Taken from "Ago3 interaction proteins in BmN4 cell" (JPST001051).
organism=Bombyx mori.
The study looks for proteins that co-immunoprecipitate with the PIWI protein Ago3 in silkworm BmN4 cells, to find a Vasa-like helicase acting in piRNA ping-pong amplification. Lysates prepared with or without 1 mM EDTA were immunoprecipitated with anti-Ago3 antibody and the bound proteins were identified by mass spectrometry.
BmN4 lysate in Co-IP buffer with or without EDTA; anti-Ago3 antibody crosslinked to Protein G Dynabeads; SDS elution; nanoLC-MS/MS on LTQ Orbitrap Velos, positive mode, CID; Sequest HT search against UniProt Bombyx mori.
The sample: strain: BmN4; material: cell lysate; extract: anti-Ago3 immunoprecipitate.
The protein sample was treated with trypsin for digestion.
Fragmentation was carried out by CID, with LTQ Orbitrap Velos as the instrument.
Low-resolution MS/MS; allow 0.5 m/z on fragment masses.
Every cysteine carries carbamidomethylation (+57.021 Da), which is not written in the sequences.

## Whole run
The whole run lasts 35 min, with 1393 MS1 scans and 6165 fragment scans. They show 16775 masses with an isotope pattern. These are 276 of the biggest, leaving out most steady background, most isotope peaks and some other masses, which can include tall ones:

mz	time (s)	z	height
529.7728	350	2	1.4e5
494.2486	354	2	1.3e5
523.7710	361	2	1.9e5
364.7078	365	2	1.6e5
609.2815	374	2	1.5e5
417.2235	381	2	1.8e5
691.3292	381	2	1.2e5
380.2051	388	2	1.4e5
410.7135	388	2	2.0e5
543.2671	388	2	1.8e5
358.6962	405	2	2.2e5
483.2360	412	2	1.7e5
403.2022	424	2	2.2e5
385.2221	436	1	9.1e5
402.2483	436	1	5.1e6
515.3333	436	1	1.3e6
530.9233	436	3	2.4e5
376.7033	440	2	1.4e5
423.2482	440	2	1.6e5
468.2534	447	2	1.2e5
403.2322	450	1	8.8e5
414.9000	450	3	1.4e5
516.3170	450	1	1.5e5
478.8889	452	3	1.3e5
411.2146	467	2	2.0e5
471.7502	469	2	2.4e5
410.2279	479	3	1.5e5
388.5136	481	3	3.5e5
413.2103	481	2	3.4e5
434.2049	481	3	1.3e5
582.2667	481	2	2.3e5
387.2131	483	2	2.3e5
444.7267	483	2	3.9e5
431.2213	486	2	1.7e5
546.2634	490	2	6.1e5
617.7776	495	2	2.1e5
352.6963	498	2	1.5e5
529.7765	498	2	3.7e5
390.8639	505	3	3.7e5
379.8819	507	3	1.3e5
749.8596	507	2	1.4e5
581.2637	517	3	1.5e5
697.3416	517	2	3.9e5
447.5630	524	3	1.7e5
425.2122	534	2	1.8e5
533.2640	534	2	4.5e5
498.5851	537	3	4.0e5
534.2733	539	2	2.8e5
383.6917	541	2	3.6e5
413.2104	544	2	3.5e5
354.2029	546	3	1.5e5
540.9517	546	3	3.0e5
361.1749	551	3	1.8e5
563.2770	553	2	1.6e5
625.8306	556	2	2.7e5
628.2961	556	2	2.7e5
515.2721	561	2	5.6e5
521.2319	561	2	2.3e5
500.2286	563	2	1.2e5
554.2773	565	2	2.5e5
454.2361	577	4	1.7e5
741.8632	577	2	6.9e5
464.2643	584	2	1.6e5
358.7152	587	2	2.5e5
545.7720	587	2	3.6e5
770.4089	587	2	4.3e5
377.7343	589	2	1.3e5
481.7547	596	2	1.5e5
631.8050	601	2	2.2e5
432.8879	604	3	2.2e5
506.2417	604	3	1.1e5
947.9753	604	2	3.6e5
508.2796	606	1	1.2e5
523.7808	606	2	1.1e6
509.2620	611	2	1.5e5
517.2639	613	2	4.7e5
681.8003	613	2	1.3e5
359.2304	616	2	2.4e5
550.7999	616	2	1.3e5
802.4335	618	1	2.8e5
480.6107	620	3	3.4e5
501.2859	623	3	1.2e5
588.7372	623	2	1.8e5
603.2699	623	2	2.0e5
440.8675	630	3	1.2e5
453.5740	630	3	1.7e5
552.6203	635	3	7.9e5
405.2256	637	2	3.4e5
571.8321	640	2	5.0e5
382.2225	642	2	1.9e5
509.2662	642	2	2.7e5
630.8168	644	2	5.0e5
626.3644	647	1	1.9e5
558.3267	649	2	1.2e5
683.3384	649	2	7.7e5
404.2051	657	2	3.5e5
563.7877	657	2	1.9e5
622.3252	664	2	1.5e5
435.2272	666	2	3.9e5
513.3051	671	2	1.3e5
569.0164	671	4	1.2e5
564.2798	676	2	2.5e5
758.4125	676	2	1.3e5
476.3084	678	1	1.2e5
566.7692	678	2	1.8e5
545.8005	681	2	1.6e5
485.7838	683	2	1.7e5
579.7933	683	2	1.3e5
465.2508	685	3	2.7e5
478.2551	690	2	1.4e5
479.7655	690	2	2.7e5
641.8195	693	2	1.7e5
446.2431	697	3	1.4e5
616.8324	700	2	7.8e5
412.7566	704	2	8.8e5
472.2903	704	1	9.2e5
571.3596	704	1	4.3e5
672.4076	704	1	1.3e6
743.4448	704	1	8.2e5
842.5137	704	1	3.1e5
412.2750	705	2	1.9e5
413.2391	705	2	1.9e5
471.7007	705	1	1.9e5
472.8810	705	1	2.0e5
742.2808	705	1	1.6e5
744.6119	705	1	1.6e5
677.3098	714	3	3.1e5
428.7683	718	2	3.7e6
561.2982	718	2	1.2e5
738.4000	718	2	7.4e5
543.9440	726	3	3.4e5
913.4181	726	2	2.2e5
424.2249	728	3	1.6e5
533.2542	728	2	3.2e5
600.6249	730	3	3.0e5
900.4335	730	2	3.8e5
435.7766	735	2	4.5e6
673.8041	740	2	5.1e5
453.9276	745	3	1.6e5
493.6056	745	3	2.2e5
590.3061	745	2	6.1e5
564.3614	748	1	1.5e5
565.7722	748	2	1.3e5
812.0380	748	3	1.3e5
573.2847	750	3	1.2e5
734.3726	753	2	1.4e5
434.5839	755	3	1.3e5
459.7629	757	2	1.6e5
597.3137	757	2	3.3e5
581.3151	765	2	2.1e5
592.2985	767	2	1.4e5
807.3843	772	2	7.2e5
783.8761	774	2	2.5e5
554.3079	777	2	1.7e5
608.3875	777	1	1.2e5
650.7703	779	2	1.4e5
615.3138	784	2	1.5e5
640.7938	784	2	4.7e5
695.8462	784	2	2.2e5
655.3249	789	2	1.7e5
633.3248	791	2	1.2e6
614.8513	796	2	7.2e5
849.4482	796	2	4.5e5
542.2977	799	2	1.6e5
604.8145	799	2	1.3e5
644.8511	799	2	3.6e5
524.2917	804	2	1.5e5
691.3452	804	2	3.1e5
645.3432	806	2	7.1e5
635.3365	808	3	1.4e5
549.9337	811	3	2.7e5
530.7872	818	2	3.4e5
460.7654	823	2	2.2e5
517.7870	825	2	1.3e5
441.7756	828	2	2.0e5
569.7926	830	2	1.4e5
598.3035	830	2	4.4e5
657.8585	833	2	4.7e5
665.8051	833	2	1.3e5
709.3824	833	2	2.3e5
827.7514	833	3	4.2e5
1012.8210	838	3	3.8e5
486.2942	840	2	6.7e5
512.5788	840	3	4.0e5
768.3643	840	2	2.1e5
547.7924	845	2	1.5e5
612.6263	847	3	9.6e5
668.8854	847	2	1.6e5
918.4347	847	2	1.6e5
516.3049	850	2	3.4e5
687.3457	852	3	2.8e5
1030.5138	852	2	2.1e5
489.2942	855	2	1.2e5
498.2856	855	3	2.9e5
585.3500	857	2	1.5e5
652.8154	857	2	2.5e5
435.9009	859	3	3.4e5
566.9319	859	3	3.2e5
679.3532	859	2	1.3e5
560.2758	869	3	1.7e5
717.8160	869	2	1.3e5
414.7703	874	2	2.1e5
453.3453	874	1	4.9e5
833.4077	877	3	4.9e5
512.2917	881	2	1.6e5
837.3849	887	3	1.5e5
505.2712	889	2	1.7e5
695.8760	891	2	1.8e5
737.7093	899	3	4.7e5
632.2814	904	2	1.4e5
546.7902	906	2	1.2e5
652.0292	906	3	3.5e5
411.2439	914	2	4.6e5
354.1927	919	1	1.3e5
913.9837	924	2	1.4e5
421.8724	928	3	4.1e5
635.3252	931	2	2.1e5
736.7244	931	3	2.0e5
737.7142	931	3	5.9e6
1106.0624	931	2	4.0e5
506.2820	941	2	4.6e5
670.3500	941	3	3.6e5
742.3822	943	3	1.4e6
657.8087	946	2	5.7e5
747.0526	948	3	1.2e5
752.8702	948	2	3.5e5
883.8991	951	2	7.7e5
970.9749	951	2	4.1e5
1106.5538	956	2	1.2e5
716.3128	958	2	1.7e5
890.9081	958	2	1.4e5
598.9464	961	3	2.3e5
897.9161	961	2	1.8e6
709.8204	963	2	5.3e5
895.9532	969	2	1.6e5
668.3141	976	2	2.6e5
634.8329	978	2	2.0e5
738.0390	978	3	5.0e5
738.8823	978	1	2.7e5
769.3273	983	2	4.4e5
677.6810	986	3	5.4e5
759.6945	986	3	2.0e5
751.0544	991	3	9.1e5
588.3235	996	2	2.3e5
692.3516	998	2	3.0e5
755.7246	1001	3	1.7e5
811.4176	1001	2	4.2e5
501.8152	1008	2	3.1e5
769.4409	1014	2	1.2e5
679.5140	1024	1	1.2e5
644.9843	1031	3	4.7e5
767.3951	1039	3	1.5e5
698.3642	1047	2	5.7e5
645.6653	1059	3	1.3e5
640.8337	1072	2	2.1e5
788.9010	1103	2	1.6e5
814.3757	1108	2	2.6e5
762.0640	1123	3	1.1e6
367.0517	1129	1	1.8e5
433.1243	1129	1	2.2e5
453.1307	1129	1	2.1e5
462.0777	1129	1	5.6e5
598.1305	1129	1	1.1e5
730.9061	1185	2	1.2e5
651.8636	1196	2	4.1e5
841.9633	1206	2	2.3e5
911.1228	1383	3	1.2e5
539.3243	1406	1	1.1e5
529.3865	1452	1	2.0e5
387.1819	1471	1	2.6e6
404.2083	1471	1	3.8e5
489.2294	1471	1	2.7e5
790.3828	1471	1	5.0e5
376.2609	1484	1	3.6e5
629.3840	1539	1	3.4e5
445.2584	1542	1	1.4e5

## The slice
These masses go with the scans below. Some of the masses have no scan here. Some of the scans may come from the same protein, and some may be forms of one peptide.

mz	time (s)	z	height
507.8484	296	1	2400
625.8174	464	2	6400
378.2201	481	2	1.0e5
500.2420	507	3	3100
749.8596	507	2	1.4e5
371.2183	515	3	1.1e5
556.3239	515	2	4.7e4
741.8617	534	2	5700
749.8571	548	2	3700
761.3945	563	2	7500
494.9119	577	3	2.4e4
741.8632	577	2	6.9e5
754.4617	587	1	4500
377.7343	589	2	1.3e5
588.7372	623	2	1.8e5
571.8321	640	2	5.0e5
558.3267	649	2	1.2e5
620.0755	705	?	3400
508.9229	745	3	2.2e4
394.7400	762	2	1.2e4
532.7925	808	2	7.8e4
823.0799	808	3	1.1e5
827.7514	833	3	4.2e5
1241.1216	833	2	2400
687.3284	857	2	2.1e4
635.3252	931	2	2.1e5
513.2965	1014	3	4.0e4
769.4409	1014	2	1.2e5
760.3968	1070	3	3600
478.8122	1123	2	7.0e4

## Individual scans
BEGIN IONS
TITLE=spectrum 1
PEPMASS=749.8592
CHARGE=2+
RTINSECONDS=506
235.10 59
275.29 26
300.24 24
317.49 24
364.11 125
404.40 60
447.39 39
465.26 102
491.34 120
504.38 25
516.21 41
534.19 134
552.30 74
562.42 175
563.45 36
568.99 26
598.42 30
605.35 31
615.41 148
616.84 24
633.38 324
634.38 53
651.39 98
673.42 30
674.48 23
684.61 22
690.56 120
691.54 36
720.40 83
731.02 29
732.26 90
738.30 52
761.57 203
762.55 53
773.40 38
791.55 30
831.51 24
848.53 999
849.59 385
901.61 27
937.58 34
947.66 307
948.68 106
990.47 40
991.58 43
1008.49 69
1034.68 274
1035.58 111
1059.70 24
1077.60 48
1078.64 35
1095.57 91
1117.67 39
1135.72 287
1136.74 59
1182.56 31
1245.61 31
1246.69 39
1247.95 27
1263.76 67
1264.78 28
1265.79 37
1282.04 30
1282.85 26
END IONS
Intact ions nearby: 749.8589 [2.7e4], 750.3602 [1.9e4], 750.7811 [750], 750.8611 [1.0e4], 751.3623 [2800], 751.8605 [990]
Best match: M[Oxidation]SETSVSAQASSVAK
Confidence in the match: very strong
Also possible: none in contention
Protein: Piwi-like protein Ago3 (AGO3, A9ZSZ2)
Annotated peaks:
235.10: b2
300.24: y3-NH3
364.11: b3
404.40: y4
447.39: b4-H2O
465.26: b4
491.34: y5
534.19: b5-H2O
552.30: b5
562.42: y6
563.45: y6 iso1
651.39: b6
673.42: y7-NH3
690.56: y7
691.54: y7 iso1
720.40: b7-H2O
738.30: b7
761.57: y8
762.55: y8 iso1
791.55: b8-H2O
831.51: y9-NH3
848.53: y9
849.59: y9 iso1
937.58: b9
947.66: y10
948.68: y10 iso1
990.47: b10-H2O
991.58: b10-NH3
1008.49: b10
1034.68: y11
1035.58: y11 iso1
1077.60: b11-H2O
1095.57: b11
1117.67: y12-H2O
1135.72: y12
1136.74: y12 iso1
1182.56: b12
1246.69: y13-H2O
1263.76: b13-H2O

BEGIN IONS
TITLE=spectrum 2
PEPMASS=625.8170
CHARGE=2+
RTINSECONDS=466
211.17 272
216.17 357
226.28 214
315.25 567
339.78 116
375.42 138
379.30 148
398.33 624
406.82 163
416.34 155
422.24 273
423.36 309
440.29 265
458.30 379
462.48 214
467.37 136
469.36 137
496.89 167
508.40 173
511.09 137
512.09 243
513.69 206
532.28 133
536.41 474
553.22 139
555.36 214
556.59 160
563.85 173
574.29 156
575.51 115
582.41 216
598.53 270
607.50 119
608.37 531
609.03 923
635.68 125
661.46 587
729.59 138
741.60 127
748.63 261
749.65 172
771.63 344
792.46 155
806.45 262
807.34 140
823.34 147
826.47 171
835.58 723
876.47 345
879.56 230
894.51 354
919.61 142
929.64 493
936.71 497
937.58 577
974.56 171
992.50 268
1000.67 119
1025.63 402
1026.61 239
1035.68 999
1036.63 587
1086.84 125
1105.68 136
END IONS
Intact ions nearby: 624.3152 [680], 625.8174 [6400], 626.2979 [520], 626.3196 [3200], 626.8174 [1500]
Best match: SQVTSSAQSDIK
Confidence in the match: very strong
Also possible: none in contention
Protein: Piwi-like protein Ago3 (AGO3, A9ZSZ2)
Annotated peaks:
216.17: b2
315.25: b3
375.42: y3
398.33: b4-H2O
416.34: b4
462.48: y4
582.41: y11++
661.46: y6
748.63: y7
835.58: y8
876.47: b9
936.71: y9
974.56: b10-NH3
1035.68: y10
1036.63: y10 iso1

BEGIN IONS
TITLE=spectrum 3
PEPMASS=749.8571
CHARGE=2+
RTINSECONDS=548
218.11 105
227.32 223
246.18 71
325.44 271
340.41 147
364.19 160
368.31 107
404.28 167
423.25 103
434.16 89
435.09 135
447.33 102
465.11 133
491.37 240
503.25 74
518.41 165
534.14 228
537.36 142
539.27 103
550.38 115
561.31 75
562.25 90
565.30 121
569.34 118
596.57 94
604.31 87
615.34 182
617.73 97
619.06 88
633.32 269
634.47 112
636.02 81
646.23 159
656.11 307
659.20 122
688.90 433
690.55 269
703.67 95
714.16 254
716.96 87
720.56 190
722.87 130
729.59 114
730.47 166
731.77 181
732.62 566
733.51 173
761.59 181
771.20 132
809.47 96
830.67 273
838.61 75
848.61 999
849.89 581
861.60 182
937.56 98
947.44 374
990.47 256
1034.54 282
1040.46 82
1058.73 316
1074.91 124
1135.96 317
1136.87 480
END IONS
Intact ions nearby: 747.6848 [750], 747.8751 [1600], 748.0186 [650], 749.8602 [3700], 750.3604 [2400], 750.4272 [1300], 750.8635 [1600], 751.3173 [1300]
Same precursor as scan 1. The peaks in common include scan 1's y4, y5, y7, y8, y9, y10, y11 and y12.
Best match: M[Oxidation]SETSVSAQASSVAK
Confidence in the match: very strong
Also possible: none in contention
Protein: Piwi-like protein Ago3 (AGO3, A9ZSZ2)
Annotated peaks:
218.11: y2
364.19: b3
404.28: y4
447.33: b4-H2O
465.11: b4
491.37: y5
690.55: y7
720.56: b7-H2O
761.59: y8
809.47: b8
848.61: y9
937.56: b9
947.44: y10
990.47: b10-H2O
1034.54: y11
1135.96: y12

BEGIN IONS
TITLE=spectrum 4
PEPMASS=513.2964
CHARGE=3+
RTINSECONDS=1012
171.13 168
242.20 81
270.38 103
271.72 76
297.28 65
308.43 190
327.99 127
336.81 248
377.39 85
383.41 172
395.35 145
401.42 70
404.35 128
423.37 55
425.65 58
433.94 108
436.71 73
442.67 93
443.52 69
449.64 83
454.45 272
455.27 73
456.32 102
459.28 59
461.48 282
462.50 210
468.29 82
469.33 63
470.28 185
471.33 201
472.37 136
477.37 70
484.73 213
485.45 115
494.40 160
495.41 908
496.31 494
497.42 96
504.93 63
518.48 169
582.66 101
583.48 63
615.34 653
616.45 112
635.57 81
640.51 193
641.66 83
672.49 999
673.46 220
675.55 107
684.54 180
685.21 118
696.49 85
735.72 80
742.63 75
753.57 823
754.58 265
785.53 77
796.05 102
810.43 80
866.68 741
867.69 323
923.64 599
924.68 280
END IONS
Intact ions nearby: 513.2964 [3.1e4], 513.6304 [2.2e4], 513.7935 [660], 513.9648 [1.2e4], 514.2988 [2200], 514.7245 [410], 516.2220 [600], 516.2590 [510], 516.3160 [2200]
Best match: AVVLEQILGPGGGTAR
Confidence in the match: very strong
Also possible: none in contention
Protein: Tudor domain-containing protein 1 (A0A8R2HQV4)
Annotated peaks:
270.38: b3
308.43: y7++
336.81: y8++
383.41: b4
404.35: y4
433.94: b8++
461.48: y5
494.40: b5-H2O
504.93: y11-H2O++
518.48: y6
615.34: y7
616.45: y7 iso1
640.51: b6
641.66: b6 iso1
672.49: y8
673.46: y8 iso1
684.54: y14++
753.57: b7
754.58: b7 iso1
785.53: y9
866.68: b8
867.69: b8 iso1
923.64: b9
924.68: b9 iso1

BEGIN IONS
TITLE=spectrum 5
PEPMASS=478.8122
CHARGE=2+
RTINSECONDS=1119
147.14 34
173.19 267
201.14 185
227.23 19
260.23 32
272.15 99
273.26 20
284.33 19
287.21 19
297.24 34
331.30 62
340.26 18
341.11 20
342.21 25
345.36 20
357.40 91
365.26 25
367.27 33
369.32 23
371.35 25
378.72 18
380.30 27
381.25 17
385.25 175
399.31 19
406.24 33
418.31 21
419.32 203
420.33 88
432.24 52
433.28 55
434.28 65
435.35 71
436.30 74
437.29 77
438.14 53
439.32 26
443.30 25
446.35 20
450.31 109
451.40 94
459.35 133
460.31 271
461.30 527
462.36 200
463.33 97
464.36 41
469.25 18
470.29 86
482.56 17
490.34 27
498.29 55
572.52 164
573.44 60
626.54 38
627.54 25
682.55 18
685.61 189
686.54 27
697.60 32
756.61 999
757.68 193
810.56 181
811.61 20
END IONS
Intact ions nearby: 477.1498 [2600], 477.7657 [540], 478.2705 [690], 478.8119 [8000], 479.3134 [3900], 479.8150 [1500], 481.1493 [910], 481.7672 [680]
Best match: SLALLQALK
Confidence in the match: very strong
Also possible: none in contention
Protein: Piwi-like protein Ago3 (AGO3, A9ZSZ2)
Annotated peaks:
147.14: y1
173.19: a2
201.14: b2
260.23: y2
272.15: b3
331.30: y3
367.27: b4-H2O
385.25: b4
435.35: y8++
459.35: y4
498.29: b5
572.52: y5
573.44: y5 iso1
626.54: b6
685.61: y6
686.54: y6 iso1
697.60: b7
756.61: y7
757.68: y7 iso1
810.56: b8
811.61: b8 iso1

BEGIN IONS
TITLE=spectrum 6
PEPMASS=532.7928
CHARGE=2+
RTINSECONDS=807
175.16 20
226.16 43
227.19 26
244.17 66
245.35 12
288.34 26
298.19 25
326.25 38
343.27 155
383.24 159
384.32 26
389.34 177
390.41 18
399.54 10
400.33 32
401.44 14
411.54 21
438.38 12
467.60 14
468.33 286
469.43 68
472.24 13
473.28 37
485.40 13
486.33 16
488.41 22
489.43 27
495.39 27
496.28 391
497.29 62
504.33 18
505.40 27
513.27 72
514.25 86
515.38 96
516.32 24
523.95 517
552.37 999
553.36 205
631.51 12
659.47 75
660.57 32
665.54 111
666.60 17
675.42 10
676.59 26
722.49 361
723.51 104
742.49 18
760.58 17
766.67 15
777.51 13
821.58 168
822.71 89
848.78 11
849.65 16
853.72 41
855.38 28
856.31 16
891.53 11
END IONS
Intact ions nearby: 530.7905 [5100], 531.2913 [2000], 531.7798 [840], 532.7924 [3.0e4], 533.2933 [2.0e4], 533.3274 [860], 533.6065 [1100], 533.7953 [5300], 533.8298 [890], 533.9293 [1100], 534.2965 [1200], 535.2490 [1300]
Best match: QDVGIYTIR
Confidence in the match: very strong
Also possible: none in contention
Protein: Tudor domain-containing protein 1 (A0A8R2HQV4)
Annotated peaks:
175.16: y1
226.16: b2-H2O
244.17: b2
288.34: y2
326.25: b3-NH3
343.27: b3
383.24: b4-NH3
384.32: b4-NH3 iso1
389.34: y3
390.41: y3 iso1
400.33: b4
411.54: y7++
495.39: b5-H2O
496.28: b5-NH3
497.29: b5-NH3 iso1
513.27: b5
523.95: p-H2O++
552.37: y4
553.36: y4 iso1
659.47: b6-NH3
660.57: b6-NH3 iso1
665.54: y5
666.60: y5 iso1
722.49: y6
723.51: y6 iso1
821.58: y7
822.71: y7 iso1

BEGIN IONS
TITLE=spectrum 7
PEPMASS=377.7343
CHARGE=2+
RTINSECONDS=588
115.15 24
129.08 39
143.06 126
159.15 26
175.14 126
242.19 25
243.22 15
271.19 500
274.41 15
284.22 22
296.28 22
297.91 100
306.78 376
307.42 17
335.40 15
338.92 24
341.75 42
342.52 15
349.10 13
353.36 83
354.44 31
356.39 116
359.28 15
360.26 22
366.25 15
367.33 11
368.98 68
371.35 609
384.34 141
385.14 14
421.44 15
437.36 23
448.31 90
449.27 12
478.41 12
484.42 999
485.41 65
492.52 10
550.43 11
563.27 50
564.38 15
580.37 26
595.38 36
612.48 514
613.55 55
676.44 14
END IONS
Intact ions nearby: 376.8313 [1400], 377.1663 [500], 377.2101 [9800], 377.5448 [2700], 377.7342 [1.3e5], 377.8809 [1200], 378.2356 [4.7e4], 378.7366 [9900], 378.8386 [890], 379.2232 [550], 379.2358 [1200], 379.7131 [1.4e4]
Best match: AAQLPVR
Confidence in the match: very strong
Also possible: none in contention
Protein: Tudor domain-containing protein 1 (A0A8R2HQV4)
Annotated peaks:
115.15: a2
143.06: b2
175.14: y1
271.19: b3
306.78: y5++
353.36: y3-H2O
356.39: a4
368.98: p-H2O++
371.35: y3
384.34: b4
484.42: y4
485.41: y4 iso1
580.37: b6
595.38: y5-NH3
612.48: y5
613.55: y5 iso1

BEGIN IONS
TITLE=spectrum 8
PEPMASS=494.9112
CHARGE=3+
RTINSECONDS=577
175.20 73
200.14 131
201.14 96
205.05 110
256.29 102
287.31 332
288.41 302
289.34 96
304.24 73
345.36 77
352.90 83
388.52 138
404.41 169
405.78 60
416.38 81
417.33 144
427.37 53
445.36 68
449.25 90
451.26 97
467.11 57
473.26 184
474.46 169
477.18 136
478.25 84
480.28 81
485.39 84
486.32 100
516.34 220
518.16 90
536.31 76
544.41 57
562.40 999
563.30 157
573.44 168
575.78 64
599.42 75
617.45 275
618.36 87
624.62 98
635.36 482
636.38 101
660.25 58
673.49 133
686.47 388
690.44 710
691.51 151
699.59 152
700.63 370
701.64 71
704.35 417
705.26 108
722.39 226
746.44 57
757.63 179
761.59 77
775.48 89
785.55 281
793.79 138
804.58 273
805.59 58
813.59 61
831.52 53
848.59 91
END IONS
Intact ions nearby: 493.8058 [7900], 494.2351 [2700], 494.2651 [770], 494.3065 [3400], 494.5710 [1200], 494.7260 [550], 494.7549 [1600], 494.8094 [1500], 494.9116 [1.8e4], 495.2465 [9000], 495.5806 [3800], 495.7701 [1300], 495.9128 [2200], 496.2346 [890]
Compared with scan 3, the neutral mass is about 15.99 Da lighter. Shared peaks include that scan's y4, y7, y8 and y9. Shifted by that mass: scan 3's b4 to 449.25.
Best match: MSETSVSAQASSVAK
Confidence in the match: very strong
Also possible: none in contention
Protein: Piwi-like protein Ago3 (AGO3, A9ZSZ2)
Annotated peaks:
352.90: b7-H2O++
404.41: y4
449.25: b4
536.31: b5
544.41: y6-H2O
562.40: y6
563.30: y6 iso1
635.36: b6
636.38: b6 iso1
690.44: y7
691.51: y7 iso1
704.35: b7-H2O
705.26: b7-H2O iso1
722.39: b7
761.59: y8
831.52: y9-NH3
848.59: y9

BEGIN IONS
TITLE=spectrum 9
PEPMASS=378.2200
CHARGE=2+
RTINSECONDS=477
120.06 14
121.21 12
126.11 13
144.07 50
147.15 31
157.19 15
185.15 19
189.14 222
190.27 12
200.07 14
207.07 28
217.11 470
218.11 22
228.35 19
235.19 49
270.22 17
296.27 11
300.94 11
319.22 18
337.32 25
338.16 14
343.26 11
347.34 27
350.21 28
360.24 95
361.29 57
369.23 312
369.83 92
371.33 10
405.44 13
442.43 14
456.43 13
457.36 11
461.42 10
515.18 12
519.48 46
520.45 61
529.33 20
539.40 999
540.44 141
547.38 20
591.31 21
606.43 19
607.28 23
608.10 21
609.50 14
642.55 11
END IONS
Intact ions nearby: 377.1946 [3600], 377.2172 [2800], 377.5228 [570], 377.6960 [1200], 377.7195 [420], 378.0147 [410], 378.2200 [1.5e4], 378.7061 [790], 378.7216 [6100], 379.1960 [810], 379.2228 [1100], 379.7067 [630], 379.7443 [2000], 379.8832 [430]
Best match: DTPPVVK
Confidence in the match: moderate
Also possible: none in contention
Protein: Piwi-like protein Ago3 (AGO3, A9ZSZ2), if the peptide is right
Annotated peaks:
147.15: y1
189.14: a2
217.11: b2
369.23: p-H2O++
539.40: y5
540.44: y5 iso1
591.31: b6-H2O

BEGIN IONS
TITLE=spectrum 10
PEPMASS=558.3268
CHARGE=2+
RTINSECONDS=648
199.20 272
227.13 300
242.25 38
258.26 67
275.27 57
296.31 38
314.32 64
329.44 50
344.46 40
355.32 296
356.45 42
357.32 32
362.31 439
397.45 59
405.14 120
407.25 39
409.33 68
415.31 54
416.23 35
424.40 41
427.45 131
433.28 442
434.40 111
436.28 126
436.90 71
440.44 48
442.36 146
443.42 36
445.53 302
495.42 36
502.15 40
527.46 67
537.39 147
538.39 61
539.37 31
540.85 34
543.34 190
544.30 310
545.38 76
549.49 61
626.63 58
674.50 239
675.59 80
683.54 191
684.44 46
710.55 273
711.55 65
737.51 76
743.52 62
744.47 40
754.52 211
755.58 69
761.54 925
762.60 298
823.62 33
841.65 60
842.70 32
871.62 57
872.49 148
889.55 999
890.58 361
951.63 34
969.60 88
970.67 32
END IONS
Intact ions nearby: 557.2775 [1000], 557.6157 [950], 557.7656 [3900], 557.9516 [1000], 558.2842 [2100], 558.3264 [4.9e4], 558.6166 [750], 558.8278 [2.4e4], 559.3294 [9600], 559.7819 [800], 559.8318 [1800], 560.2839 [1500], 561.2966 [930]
Best match: LLQSLQASQK
Confidence in the match: very strong
Also possible: none in contention
Protein: a variant or close relative of Piwi-like protein Ago3 (AGO3, A9ZSZ2)
Annotated peaks:
199.20: a2
227.13: b2
258.26: y2-NH3
275.27: y2
355.32: b3
356.45: b3 iso1
362.31: y3
415.31: y4-H2O
424.40: b4-H2O
433.28: y4
434.40: y4 iso1
436.28: y8-H2O++
442.36: b4
443.42: b4 iso1
445.53: y8++
527.46: a5
537.39: b5-H2O
543.34: y5-H2O
549.49: p-H2O++
674.50: y6
675.59: y6 iso1
683.54: b6
684.44: b6 iso1
737.51: b7-NH3
743.52: y7-H2O
754.52: b7
755.58: b7 iso1
761.54: y7
762.60: y7 iso1
823.62: b8-H2O
841.65: b8
842.70: b8 iso1
871.62: y8-H2O
872.49: y8-NH3
889.55: y8
890.58: y8 iso1
951.63: b9-H2O
969.60: b9
970.67: b9 iso1

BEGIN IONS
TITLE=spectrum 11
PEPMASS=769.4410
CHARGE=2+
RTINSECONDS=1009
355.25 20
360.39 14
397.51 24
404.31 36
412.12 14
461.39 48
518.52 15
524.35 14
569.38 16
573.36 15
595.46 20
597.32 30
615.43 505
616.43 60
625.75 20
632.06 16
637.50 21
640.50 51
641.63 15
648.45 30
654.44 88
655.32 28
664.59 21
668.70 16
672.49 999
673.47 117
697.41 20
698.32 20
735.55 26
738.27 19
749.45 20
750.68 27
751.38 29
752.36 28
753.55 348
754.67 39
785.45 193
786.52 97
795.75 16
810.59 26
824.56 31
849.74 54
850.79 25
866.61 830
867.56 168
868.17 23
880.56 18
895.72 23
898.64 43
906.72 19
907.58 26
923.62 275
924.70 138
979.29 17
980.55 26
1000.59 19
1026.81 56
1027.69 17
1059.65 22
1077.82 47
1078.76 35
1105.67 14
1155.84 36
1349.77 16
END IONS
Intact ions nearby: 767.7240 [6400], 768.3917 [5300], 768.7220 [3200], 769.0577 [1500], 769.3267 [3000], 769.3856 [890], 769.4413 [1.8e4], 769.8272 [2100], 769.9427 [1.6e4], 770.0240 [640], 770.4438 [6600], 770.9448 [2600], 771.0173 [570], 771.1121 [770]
Same neutral mass as scan 4, in a different charge state and at about the same time. The peaks in common include scan 4's b7, b8, b9, y4, y5, y7, y8 and y9.
Best match: AVVLEQILGPGGGTAR
Confidence in the match: very strong
Also possible: none in contention
Protein: Tudor domain-containing protein 1 (A0A8R2HQV4)
Annotated peaks:
404.31: y4
461.39: y5
615.43: y7
616.43: y7 iso1
640.50: b6
641.63: b6 iso1
654.44: y8-H2O
655.32: y8-H2O iso1
672.49: y8
673.47: y8 iso1
735.55: b7-H2O
753.55: b7
754.67: b7 iso1
785.45: y9
786.52: y9 iso1
849.74: b8-NH3
850.79: b8-NH3 iso1
866.61: b8
867.56: b8 iso1
895.72: a9
898.64: y10
923.62: b9
924.70: b9 iso1
1026.81: y11
1027.69: y11 iso1
1059.65: b11-H2O
1077.82: b11
1078.76: b11 iso1
1155.84: y12

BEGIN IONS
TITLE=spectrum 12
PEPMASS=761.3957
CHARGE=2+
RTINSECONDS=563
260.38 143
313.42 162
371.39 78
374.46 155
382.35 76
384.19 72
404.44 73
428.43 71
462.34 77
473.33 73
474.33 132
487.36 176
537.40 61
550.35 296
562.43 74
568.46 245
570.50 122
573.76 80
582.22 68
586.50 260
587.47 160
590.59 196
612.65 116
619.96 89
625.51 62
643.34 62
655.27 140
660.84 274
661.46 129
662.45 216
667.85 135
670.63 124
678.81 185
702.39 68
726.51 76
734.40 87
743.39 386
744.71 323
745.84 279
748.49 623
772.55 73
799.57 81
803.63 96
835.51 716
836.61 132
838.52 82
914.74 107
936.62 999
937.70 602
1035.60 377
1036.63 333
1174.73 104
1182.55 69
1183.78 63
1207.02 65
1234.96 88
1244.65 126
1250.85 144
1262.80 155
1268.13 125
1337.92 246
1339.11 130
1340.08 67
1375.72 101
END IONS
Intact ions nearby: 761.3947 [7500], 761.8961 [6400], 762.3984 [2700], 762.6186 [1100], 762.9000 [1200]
Against scan 2, the neutral mass is about 271.16 Da heavier. Recurring here: that scan's y4, y6, y7, y8, y9 and y10. Moved by the same mass: that scan's b2 to 487.36 (b5 here), b3 to 586.50 (b6 here).
Best match: IASSQVTSSAQSDIK
Confidence in the match: very strong
Also possible: none in contention
Protein: Piwi-like protein Ago3 (AGO3, A9ZSZ2)
Annotated peaks:
260.38: y2
462.34: y4
487.36: b5
568.46: b6-H2O
586.50: b6
590.59: y5
661.46: y6
670.63: b7-NH3
748.49: y7
835.51: y8
836.61: y8 iso1
914.74: b10-H2O
936.62: y9
937.70: y9 iso1
1035.60: y10
1244.65: b13-H2O
1250.85: y12
1262.80: b13
1337.92: y13
1339.11: y13 iso1
1375.72: b14

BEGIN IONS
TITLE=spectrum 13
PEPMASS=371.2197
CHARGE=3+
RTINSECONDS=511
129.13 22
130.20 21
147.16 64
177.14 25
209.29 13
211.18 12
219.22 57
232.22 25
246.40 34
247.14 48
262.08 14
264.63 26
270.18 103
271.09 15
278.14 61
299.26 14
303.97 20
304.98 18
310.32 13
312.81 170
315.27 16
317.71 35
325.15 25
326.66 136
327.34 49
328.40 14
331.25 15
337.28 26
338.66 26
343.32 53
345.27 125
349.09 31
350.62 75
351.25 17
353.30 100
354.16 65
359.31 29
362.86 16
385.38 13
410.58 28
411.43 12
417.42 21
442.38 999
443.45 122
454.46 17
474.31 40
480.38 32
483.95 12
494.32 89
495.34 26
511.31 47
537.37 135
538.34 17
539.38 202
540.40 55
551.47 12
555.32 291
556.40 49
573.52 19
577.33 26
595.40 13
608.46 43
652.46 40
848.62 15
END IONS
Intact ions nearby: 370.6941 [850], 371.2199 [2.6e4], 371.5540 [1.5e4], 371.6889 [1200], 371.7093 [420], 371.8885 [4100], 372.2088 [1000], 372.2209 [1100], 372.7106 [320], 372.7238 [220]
Best match: EVKDTPPVVK
Confidence in the match: very strong
Also possible: none in contention
Protein: Piwi-like protein Ago3 (AGO3, A9ZSZ2)
Annotated peaks:
129.13: y1-H2O
147.16: y1
246.40: y2
270.18: y5++
326.66: b6-H2O++
345.27: y3
442.38: y4
443.45: y4 iso1
539.38: y5
540.40: y5 iso1
555.32: b5-H2O
556.40: b5-H2O iso1

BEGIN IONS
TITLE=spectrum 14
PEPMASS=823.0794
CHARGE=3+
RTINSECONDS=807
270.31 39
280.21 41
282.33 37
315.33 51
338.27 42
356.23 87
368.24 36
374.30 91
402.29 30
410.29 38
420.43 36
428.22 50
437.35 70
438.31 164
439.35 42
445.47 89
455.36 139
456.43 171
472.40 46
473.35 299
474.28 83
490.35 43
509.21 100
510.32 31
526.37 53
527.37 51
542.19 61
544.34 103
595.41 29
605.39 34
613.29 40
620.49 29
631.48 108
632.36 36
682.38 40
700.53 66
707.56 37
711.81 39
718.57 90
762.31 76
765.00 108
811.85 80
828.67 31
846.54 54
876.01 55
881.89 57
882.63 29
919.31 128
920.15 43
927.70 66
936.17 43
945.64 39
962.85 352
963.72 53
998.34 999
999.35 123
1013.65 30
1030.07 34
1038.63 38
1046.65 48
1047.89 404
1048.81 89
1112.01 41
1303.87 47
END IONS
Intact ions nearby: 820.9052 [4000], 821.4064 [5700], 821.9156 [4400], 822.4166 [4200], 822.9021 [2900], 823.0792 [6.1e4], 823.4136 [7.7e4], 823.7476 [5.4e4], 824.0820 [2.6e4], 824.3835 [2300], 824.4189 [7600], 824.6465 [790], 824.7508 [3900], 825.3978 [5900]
Best match: ASSQVASSQVTSSAQSDIKDLTEK
Confidence in the match: very strong
Also possible: none in contention
Protein: a variant or close relative of Piwi-like protein Ago3 (AGO3, A9ZSZ2)
Annotated peaks:
356.23: b4-H2O
374.30: b4
445.47: a5
455.36: b5-H2O
456.43: b5-NH3
490.35: y4
526.37: b6-H2O
544.34: b6
605.39: y5
631.48: b7
632.36: b7 iso1
700.53: b8-H2O
718.57: b8
762.31: y14++
811.85: y15++ or b17++
919.31: y17++
945.64: b10
962.85: y18++
998.34: y19++
1046.65: b11
1047.89: y20++

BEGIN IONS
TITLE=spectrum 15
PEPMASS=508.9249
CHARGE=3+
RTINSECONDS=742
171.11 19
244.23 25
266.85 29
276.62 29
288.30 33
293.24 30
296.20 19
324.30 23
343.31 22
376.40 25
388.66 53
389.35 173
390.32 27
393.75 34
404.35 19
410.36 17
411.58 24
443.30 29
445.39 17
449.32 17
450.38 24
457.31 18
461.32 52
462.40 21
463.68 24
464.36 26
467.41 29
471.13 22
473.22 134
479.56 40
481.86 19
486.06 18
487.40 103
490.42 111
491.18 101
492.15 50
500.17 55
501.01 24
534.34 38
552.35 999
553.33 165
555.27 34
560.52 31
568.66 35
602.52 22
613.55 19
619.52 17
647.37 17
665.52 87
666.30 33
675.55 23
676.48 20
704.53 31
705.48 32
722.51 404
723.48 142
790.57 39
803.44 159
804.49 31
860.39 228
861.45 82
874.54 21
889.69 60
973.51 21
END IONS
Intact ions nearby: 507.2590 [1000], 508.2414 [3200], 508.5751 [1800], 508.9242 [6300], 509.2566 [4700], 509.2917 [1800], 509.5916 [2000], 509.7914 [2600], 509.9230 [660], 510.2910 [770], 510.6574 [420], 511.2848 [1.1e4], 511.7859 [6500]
Compared with scan 6, this peptide measures about 460.18 Da heavier. Recurring here: that scan's y2, y3, y4, y5, y6 and y7++. Shifted by that mass: that scan's b3 to 803.44 (b7 here), b4 to 860.39 (b8 here), b5 to 973.51 (b9 here).
Best match: GCDKQDVGIYTIR
Confidence in the match: very strong
Also possible: none in contention
Protein: Tudor domain-containing protein 1 (A0A8R2HQV4)
Annotated peaks:
288.30: y2
389.35: y3
390.32: y3 iso1
411.58: y7++
443.30: b4-H2O
461.32: b4
462.40: b4 iso1
487.40: b9++
552.35: y4
553.33: y4 iso1
665.52: y5
705.48: y6-NH3
722.51: y6
723.48: y6 iso1
803.44: b7
804.49: b7 iso1
860.39: b8
861.45: b8 iso1
973.51: b9

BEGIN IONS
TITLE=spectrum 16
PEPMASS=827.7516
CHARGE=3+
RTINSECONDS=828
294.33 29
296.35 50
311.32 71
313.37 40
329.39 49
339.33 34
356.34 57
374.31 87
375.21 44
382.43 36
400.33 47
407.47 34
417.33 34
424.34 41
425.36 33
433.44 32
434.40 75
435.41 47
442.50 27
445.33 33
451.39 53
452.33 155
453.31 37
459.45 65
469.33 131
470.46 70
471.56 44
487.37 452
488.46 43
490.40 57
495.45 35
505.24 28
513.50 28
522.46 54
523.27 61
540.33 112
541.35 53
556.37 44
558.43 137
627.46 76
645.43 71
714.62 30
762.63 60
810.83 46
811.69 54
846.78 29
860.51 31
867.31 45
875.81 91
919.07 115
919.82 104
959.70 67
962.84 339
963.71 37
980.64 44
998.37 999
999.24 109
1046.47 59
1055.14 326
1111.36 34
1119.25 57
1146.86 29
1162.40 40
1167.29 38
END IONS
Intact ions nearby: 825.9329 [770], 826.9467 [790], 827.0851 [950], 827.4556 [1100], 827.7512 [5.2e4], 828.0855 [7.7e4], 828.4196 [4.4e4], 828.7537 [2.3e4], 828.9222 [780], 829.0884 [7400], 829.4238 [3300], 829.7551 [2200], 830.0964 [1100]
Best match: ASSQIASSQVTSSAQSDIKDLTEK
Confidence in the match: strong
Also possible: none in contention
Protein: Piwi-like protein Ago3 (AGO3, A9ZSZ2)
Annotated peaks:
374.31: b4
469.33: b5-H2O
487.37: b5
488.46: b5 iso1
490.40: y4
540.33: b6-H2O
558.43: b6
627.46: b7-H2O
645.43: b7
811.69: y15++
860.51: b9
875.81: y16++
919.07: y17++
959.70: b10
962.84: y18++
998.37: y19++

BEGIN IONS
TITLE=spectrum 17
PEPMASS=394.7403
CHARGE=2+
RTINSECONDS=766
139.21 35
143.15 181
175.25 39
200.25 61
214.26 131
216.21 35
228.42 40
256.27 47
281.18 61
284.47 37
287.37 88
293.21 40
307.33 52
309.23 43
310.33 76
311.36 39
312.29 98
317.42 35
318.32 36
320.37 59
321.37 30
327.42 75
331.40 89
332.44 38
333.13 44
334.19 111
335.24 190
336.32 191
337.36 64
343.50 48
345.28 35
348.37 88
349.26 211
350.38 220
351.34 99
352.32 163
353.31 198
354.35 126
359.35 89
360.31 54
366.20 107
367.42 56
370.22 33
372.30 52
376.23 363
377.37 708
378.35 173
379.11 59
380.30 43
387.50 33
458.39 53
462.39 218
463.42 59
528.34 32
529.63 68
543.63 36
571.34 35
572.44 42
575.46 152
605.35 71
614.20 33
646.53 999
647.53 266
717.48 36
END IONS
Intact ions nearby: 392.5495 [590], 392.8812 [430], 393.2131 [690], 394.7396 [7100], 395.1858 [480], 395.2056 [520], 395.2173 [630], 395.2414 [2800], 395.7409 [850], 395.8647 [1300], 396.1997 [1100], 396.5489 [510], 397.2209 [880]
Best match: AAALMLAK
Confidence in the match: very strong
Also possible: none in contention
Protein: Piwi-like protein Ago3 (AGO3, A9ZSZ2)
Annotated peaks:
143.15: b2
200.25: y2-H2O
214.26: b3
309.23: b4-H2O
327.42: b4
331.40: y3
359.35: y7++
458.39: b5
462.39: y4
463.42: y4 iso1
571.34: b6
575.46: y5
646.53: y6
647.53: y6 iso1
717.48: y7

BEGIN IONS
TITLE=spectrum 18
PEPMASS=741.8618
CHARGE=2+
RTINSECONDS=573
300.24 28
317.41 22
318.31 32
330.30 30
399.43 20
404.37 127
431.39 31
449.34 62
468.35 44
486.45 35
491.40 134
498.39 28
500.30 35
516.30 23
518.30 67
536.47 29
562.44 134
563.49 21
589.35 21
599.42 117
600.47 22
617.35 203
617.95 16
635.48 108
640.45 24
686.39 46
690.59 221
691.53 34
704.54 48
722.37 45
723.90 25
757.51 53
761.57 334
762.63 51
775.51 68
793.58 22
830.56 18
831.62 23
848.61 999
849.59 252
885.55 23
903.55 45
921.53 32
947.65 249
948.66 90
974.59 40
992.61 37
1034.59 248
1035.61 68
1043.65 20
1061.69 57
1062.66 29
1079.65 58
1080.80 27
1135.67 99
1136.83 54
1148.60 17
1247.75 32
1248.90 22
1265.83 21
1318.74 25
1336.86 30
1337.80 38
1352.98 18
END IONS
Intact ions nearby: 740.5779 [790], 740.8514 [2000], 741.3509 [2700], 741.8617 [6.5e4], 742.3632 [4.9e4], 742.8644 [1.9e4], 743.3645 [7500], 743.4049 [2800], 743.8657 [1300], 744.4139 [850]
Same neutral mass as scan 8, in a different charge state and at about the same time. Shared peaks include that scan's b5, b6, b7, y4, y6, y7, y8 and y9.
Best match: MSETSVSAQASSVAK
Confidence in the match: very strong
Also possible: none in contention
Protein: Piwi-like protein Ago3 (AGO3, A9ZSZ2)
Annotated peaks:
300.24: y3-NH3
317.41: y3
330.30: b3-H2O
404.37: y4
431.39: b4-H2O
449.34: b4
491.40: y5
518.30: b5-H2O
536.47: b5
562.44: y6
563.49: y6 iso1
617.35: b6-H2O
635.48: b6
690.59: y7
691.53: y7 iso1
704.54: b7-H2O
722.37: b7
761.57: y8
762.63: y8 iso1
775.51: b8-H2O
793.58: b8
830.56: y9-H2O
831.62: y9-NH3
848.61: y9
849.59: y9 iso1
903.55: b9-H2O
921.53: b9
947.65: y10
948.66: y10 iso1
974.59: b10-H2O
992.61: b10
1034.59: y11
1035.61: y11 iso1
1061.69: b11-H2O
1079.65: b11
1080.80: b11 iso1
1135.67: y12
1136.83: y12 iso1
1148.60: b12-H2O
1265.83: b13
1318.74: b14-H2O
1336.86: b14

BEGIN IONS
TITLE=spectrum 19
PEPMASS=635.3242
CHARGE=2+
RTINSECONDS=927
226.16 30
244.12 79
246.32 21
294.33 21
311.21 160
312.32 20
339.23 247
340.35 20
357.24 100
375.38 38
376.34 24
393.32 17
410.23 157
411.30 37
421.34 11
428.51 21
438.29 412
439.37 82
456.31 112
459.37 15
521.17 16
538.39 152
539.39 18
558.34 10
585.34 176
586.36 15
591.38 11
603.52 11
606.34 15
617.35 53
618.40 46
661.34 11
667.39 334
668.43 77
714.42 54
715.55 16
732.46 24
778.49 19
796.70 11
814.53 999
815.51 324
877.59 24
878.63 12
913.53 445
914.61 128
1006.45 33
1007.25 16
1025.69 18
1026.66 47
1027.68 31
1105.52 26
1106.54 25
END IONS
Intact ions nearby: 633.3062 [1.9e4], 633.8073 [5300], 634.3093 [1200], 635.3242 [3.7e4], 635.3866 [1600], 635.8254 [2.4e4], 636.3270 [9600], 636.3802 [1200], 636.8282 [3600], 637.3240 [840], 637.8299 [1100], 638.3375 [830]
Best match: ENIVFEYEVK
Confidence in the match: very strong
Also possible: none in contention
Protein: Piwi-like protein Ago3 (AGO3, A9ZSZ2)
Annotated peaks:
226.16: b2-H2O
244.12: b2
246.32: y2
339.23: b3-H2O
357.24: b3
375.38: y3
438.29: b4-H2O
456.31: b4
538.39: y4
539.39: y4 iso1
585.34: b5-H2O
667.39: y5
668.43: y5 iso1
714.42: b6-H2O
715.55: b6-H2O iso1
732.46: b6
814.53: y6
815.51: y6 iso1
877.59: b7-H2O
878.63: b7-H2O iso1
913.53: y7
914.61: y7 iso1
1006.45: b8-H2O
1026.66: y8
1027.68: y8 iso1
1105.52: b9-H2O

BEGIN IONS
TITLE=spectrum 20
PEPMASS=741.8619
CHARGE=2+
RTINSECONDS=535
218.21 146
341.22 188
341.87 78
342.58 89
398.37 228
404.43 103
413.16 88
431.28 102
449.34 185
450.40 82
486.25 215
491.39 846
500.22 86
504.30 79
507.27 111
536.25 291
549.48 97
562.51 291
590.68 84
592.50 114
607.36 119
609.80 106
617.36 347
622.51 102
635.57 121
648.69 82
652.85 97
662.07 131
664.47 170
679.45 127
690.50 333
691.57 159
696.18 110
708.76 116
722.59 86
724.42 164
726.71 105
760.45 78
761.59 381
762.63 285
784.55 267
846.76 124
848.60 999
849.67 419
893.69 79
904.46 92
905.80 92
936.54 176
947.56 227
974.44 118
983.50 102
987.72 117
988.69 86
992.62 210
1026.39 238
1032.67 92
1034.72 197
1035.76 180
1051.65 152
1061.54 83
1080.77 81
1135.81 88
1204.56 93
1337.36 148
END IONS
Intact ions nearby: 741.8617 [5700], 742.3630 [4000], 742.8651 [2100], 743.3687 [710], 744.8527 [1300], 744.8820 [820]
Same precursor as scan 18. The peaks in common include that scan's y5, y6, y7, y8, y9, y10, y11 and y12.
Best match: MSETSVSAQASSVAK
Confidence in the match: very strong
Also possible: none in contention
Protein: Piwi-like protein Ago3 (AGO3, A9ZSZ2)
Annotated peaks:
218.21: y2
404.43: y4
431.28: b4-H2O
449.34: b4
491.39: y5
536.25: b5
562.51: y6
607.36: a6
617.36: b6-H2O
635.57: b6
690.50: y7
691.57: y7 iso1
722.59: b7
761.59: y8
848.60: y9
849.67: y9 iso1
893.69: a9
904.46: b9-NH3
947.56: y10
992.62: b10
1034.72: y11
1051.65: a11
1061.54: b11-H2O
1135.81: y12

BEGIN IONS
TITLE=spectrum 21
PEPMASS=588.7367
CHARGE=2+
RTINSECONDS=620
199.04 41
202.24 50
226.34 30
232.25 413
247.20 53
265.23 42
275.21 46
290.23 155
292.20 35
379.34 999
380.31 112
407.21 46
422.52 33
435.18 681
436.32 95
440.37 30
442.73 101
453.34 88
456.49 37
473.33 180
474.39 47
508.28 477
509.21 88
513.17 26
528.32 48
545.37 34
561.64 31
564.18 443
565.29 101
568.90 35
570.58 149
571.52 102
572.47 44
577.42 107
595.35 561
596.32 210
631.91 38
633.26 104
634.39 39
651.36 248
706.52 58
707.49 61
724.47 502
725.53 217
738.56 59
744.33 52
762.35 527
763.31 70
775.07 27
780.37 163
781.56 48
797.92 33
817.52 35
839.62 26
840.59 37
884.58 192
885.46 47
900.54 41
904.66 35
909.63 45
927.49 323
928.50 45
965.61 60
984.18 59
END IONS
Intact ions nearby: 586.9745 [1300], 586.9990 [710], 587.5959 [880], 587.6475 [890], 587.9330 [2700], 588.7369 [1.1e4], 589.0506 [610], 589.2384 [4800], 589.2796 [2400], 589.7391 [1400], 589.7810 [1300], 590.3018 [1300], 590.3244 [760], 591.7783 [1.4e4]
Best match: EYCESEFGR
Confidence in the match: very strong
Also possible: none in contention
Protein: Tudor domain-containing protein 1 (A0A8R2HQV4)
Annotated peaks:
232.25: y2
265.23: a2
275.21: b2-H2O
379.34: y3
380.31: y3 iso1
435.18: b3-H2O
436.32: b3-H2O iso1
442.73: y7++
453.34: b3
508.28: y4
509.21: y4 iso1
564.18: b4-H2O
565.29: b4-H2O iso1
577.42: y5-H2O
595.35: y5
596.32: y5 iso1
651.36: b5-H2O
706.52: y6-H2O
707.49: y6-NH3
724.47: y6
725.53: y6 iso1
780.37: b6-H2O
781.56: b6-H2O iso1
884.58: y7
885.46: y7 iso1
927.49: b7-H2O
928.50: b7-H2O iso1

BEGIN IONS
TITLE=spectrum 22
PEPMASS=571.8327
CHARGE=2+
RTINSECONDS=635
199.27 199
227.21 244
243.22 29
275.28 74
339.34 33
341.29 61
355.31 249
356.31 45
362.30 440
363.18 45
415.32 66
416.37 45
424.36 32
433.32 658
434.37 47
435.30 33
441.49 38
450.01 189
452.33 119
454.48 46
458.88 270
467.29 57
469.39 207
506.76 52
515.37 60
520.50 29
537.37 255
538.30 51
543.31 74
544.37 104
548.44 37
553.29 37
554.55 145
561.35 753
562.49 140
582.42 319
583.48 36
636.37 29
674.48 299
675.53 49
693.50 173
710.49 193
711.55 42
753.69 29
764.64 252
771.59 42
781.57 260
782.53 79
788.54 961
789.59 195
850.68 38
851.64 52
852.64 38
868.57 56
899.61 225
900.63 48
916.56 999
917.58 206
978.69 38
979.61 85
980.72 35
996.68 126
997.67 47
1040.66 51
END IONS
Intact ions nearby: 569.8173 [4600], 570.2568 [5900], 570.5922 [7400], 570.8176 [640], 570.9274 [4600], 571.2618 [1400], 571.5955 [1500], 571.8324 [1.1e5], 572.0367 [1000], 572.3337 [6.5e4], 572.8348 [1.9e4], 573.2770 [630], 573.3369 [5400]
Best match: LLQNLQASQK
Confidence in the match: very strong
Also possible: none in contention
Protein: Piwi-like protein Ago3 (AGO3, A9ZSZ2)
Annotated peaks:
199.27: a2
227.21: b2
275.28: y2
355.31: b3
356.31: b3 iso1
362.30: y3
363.18: y3 iso1
415.32: y4-H2O
433.32: y4
434.37: y4 iso1
450.01: y8-H2O++
452.33: b4-NH3
458.88: y8++
469.39: b4
515.37: y9++
543.31: y5-H2O
544.37: y5-NH3
561.35: y5
562.49: y5 iso1
582.42: b5
583.48: b5 iso1
674.48: y6
675.53: y6 iso1
693.50: b6-NH3
710.49: b6
711.55: b6 iso1
781.57: b7
782.53: b7 iso1
788.54: y7
789.59: y7 iso1
850.68: b8-H2O
868.57: b8
899.61: y8-NH3
900.63: y8-NH3 iso1
916.56: y8
917.58: y8 iso1
978.69: b9-H2O
979.61: b9-NH3
980.72: b9-NH3 iso1
996.68: b9
997.67: b9 iso1

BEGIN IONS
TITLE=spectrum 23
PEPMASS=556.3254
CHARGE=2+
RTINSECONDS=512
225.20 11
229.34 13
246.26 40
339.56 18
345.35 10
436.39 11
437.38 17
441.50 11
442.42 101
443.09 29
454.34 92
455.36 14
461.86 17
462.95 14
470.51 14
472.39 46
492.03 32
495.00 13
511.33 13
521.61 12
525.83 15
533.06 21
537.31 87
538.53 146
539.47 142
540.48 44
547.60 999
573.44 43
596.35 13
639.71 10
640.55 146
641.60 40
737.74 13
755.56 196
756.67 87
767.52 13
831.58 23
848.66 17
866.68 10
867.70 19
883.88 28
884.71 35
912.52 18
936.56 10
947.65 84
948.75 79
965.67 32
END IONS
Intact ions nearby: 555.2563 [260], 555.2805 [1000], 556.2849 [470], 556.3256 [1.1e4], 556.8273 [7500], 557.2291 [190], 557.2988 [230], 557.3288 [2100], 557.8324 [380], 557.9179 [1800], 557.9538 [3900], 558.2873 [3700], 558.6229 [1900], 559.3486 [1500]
The same neutral mass as scan 13, in a different charge state and at about the same time. Shared peaks include scan 13's y2, y4 and y5.
Best match: EVKDTPPVVK
Confidence in the match: very strong
Also possible: none in contention
Protein: Piwi-like protein Ago3 (AGO3, A9ZSZ2)
Annotated peaks:
246.26: y2
442.42: y4
454.34: b4-H2O
472.39: b4
492.03: y9++
539.47: y5
540.48: y5 iso1
547.60: p-H2O++
573.44: b5
640.55: y6
641.60: y6 iso1
755.56: y7
756.67: y7 iso1
947.65: b9-H2O

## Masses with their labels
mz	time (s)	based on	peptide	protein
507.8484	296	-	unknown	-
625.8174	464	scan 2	SQVTSSAQSDIK	AGO3
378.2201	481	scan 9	DTPPVVK (uncertain)	AGO3, if the peptide is right
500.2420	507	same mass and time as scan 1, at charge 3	M[Oxidation]SETSVSAQASSVAK	AGO3
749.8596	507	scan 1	M[Oxidation]SETSVSAQASSVAK	AGO3
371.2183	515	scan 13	EVKDTPPVVK	AGO3
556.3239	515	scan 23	EVKDTPPVVK	AGO3
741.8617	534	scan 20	MSETSVSAQASSVAK	AGO3
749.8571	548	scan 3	M[Oxidation]SETSVSAQASSVAK	AGO3
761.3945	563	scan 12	IASSQVTSSAQSDIK	AGO3
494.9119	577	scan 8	MSETSVSAQASSVAK	AGO3
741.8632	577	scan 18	MSETSVSAQASSVAK	AGO3
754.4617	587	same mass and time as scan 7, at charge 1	AAQLPVR	Tudor domain-containing protein 1 (A0A8R2HQV4)
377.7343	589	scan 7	AAQLPVR	Tudor domain-containing protein 1 (A0A8R2HQV4)
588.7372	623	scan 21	EYCESEFGR	Tudor domain-containing protein 1 (A0A8R2HQV4)
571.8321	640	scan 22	LLQNLQASQK	AGO3
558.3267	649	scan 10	LLQSLQASQK	a variant or close relative of AGO3
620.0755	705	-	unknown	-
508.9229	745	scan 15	GCDKQDVGIYTIR	Tudor domain-containing protein 1 (A0A8R2HQV4)
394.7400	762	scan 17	AAALMLAK	AGO3
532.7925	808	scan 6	QDVGIYTIR	Tudor domain-containing protein 1 (A0A8R2HQV4)
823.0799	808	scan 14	ASSQVASSQVTSSAQSDIKDLTEK	a variant or close relative of AGO3
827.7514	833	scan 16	ASSQIASSQVTSSAQSDIKDLTEK	AGO3
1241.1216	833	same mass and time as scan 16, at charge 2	ASSQIASSQVTSSAQSDIKDLTEK	AGO3
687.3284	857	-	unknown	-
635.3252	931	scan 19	ENIVFEYEVK	AGO3
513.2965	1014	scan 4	AVVLEQILGPGGGTAR	Tudor domain-containing protein 1 (A0A8R2HQV4)
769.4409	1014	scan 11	AVVLEQILGPGGGTAR	Tudor domain-containing protein 1 (A0A8R2HQV4)
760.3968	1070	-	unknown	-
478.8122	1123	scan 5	SLALLQALK	AGO3

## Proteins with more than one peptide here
- Scans 1, 2, 3, 5, 8, 10, 12, 13, 14, 16, 17, 18, 19, 20, 22 and 23: 11 peptides of Piwi-like protein Ago3 (AGO3, A9ZSZ2) or of its close relatives. Scan 9 may belong here too.
- Scans 4, 6, 7, 11, 15 and 21: 5 peptides of Tudor domain-containing protein 1 (A0A8R2HQV4). These scans cover residues 929-937, 961-976 and 1040-1059 of its 1069 residues.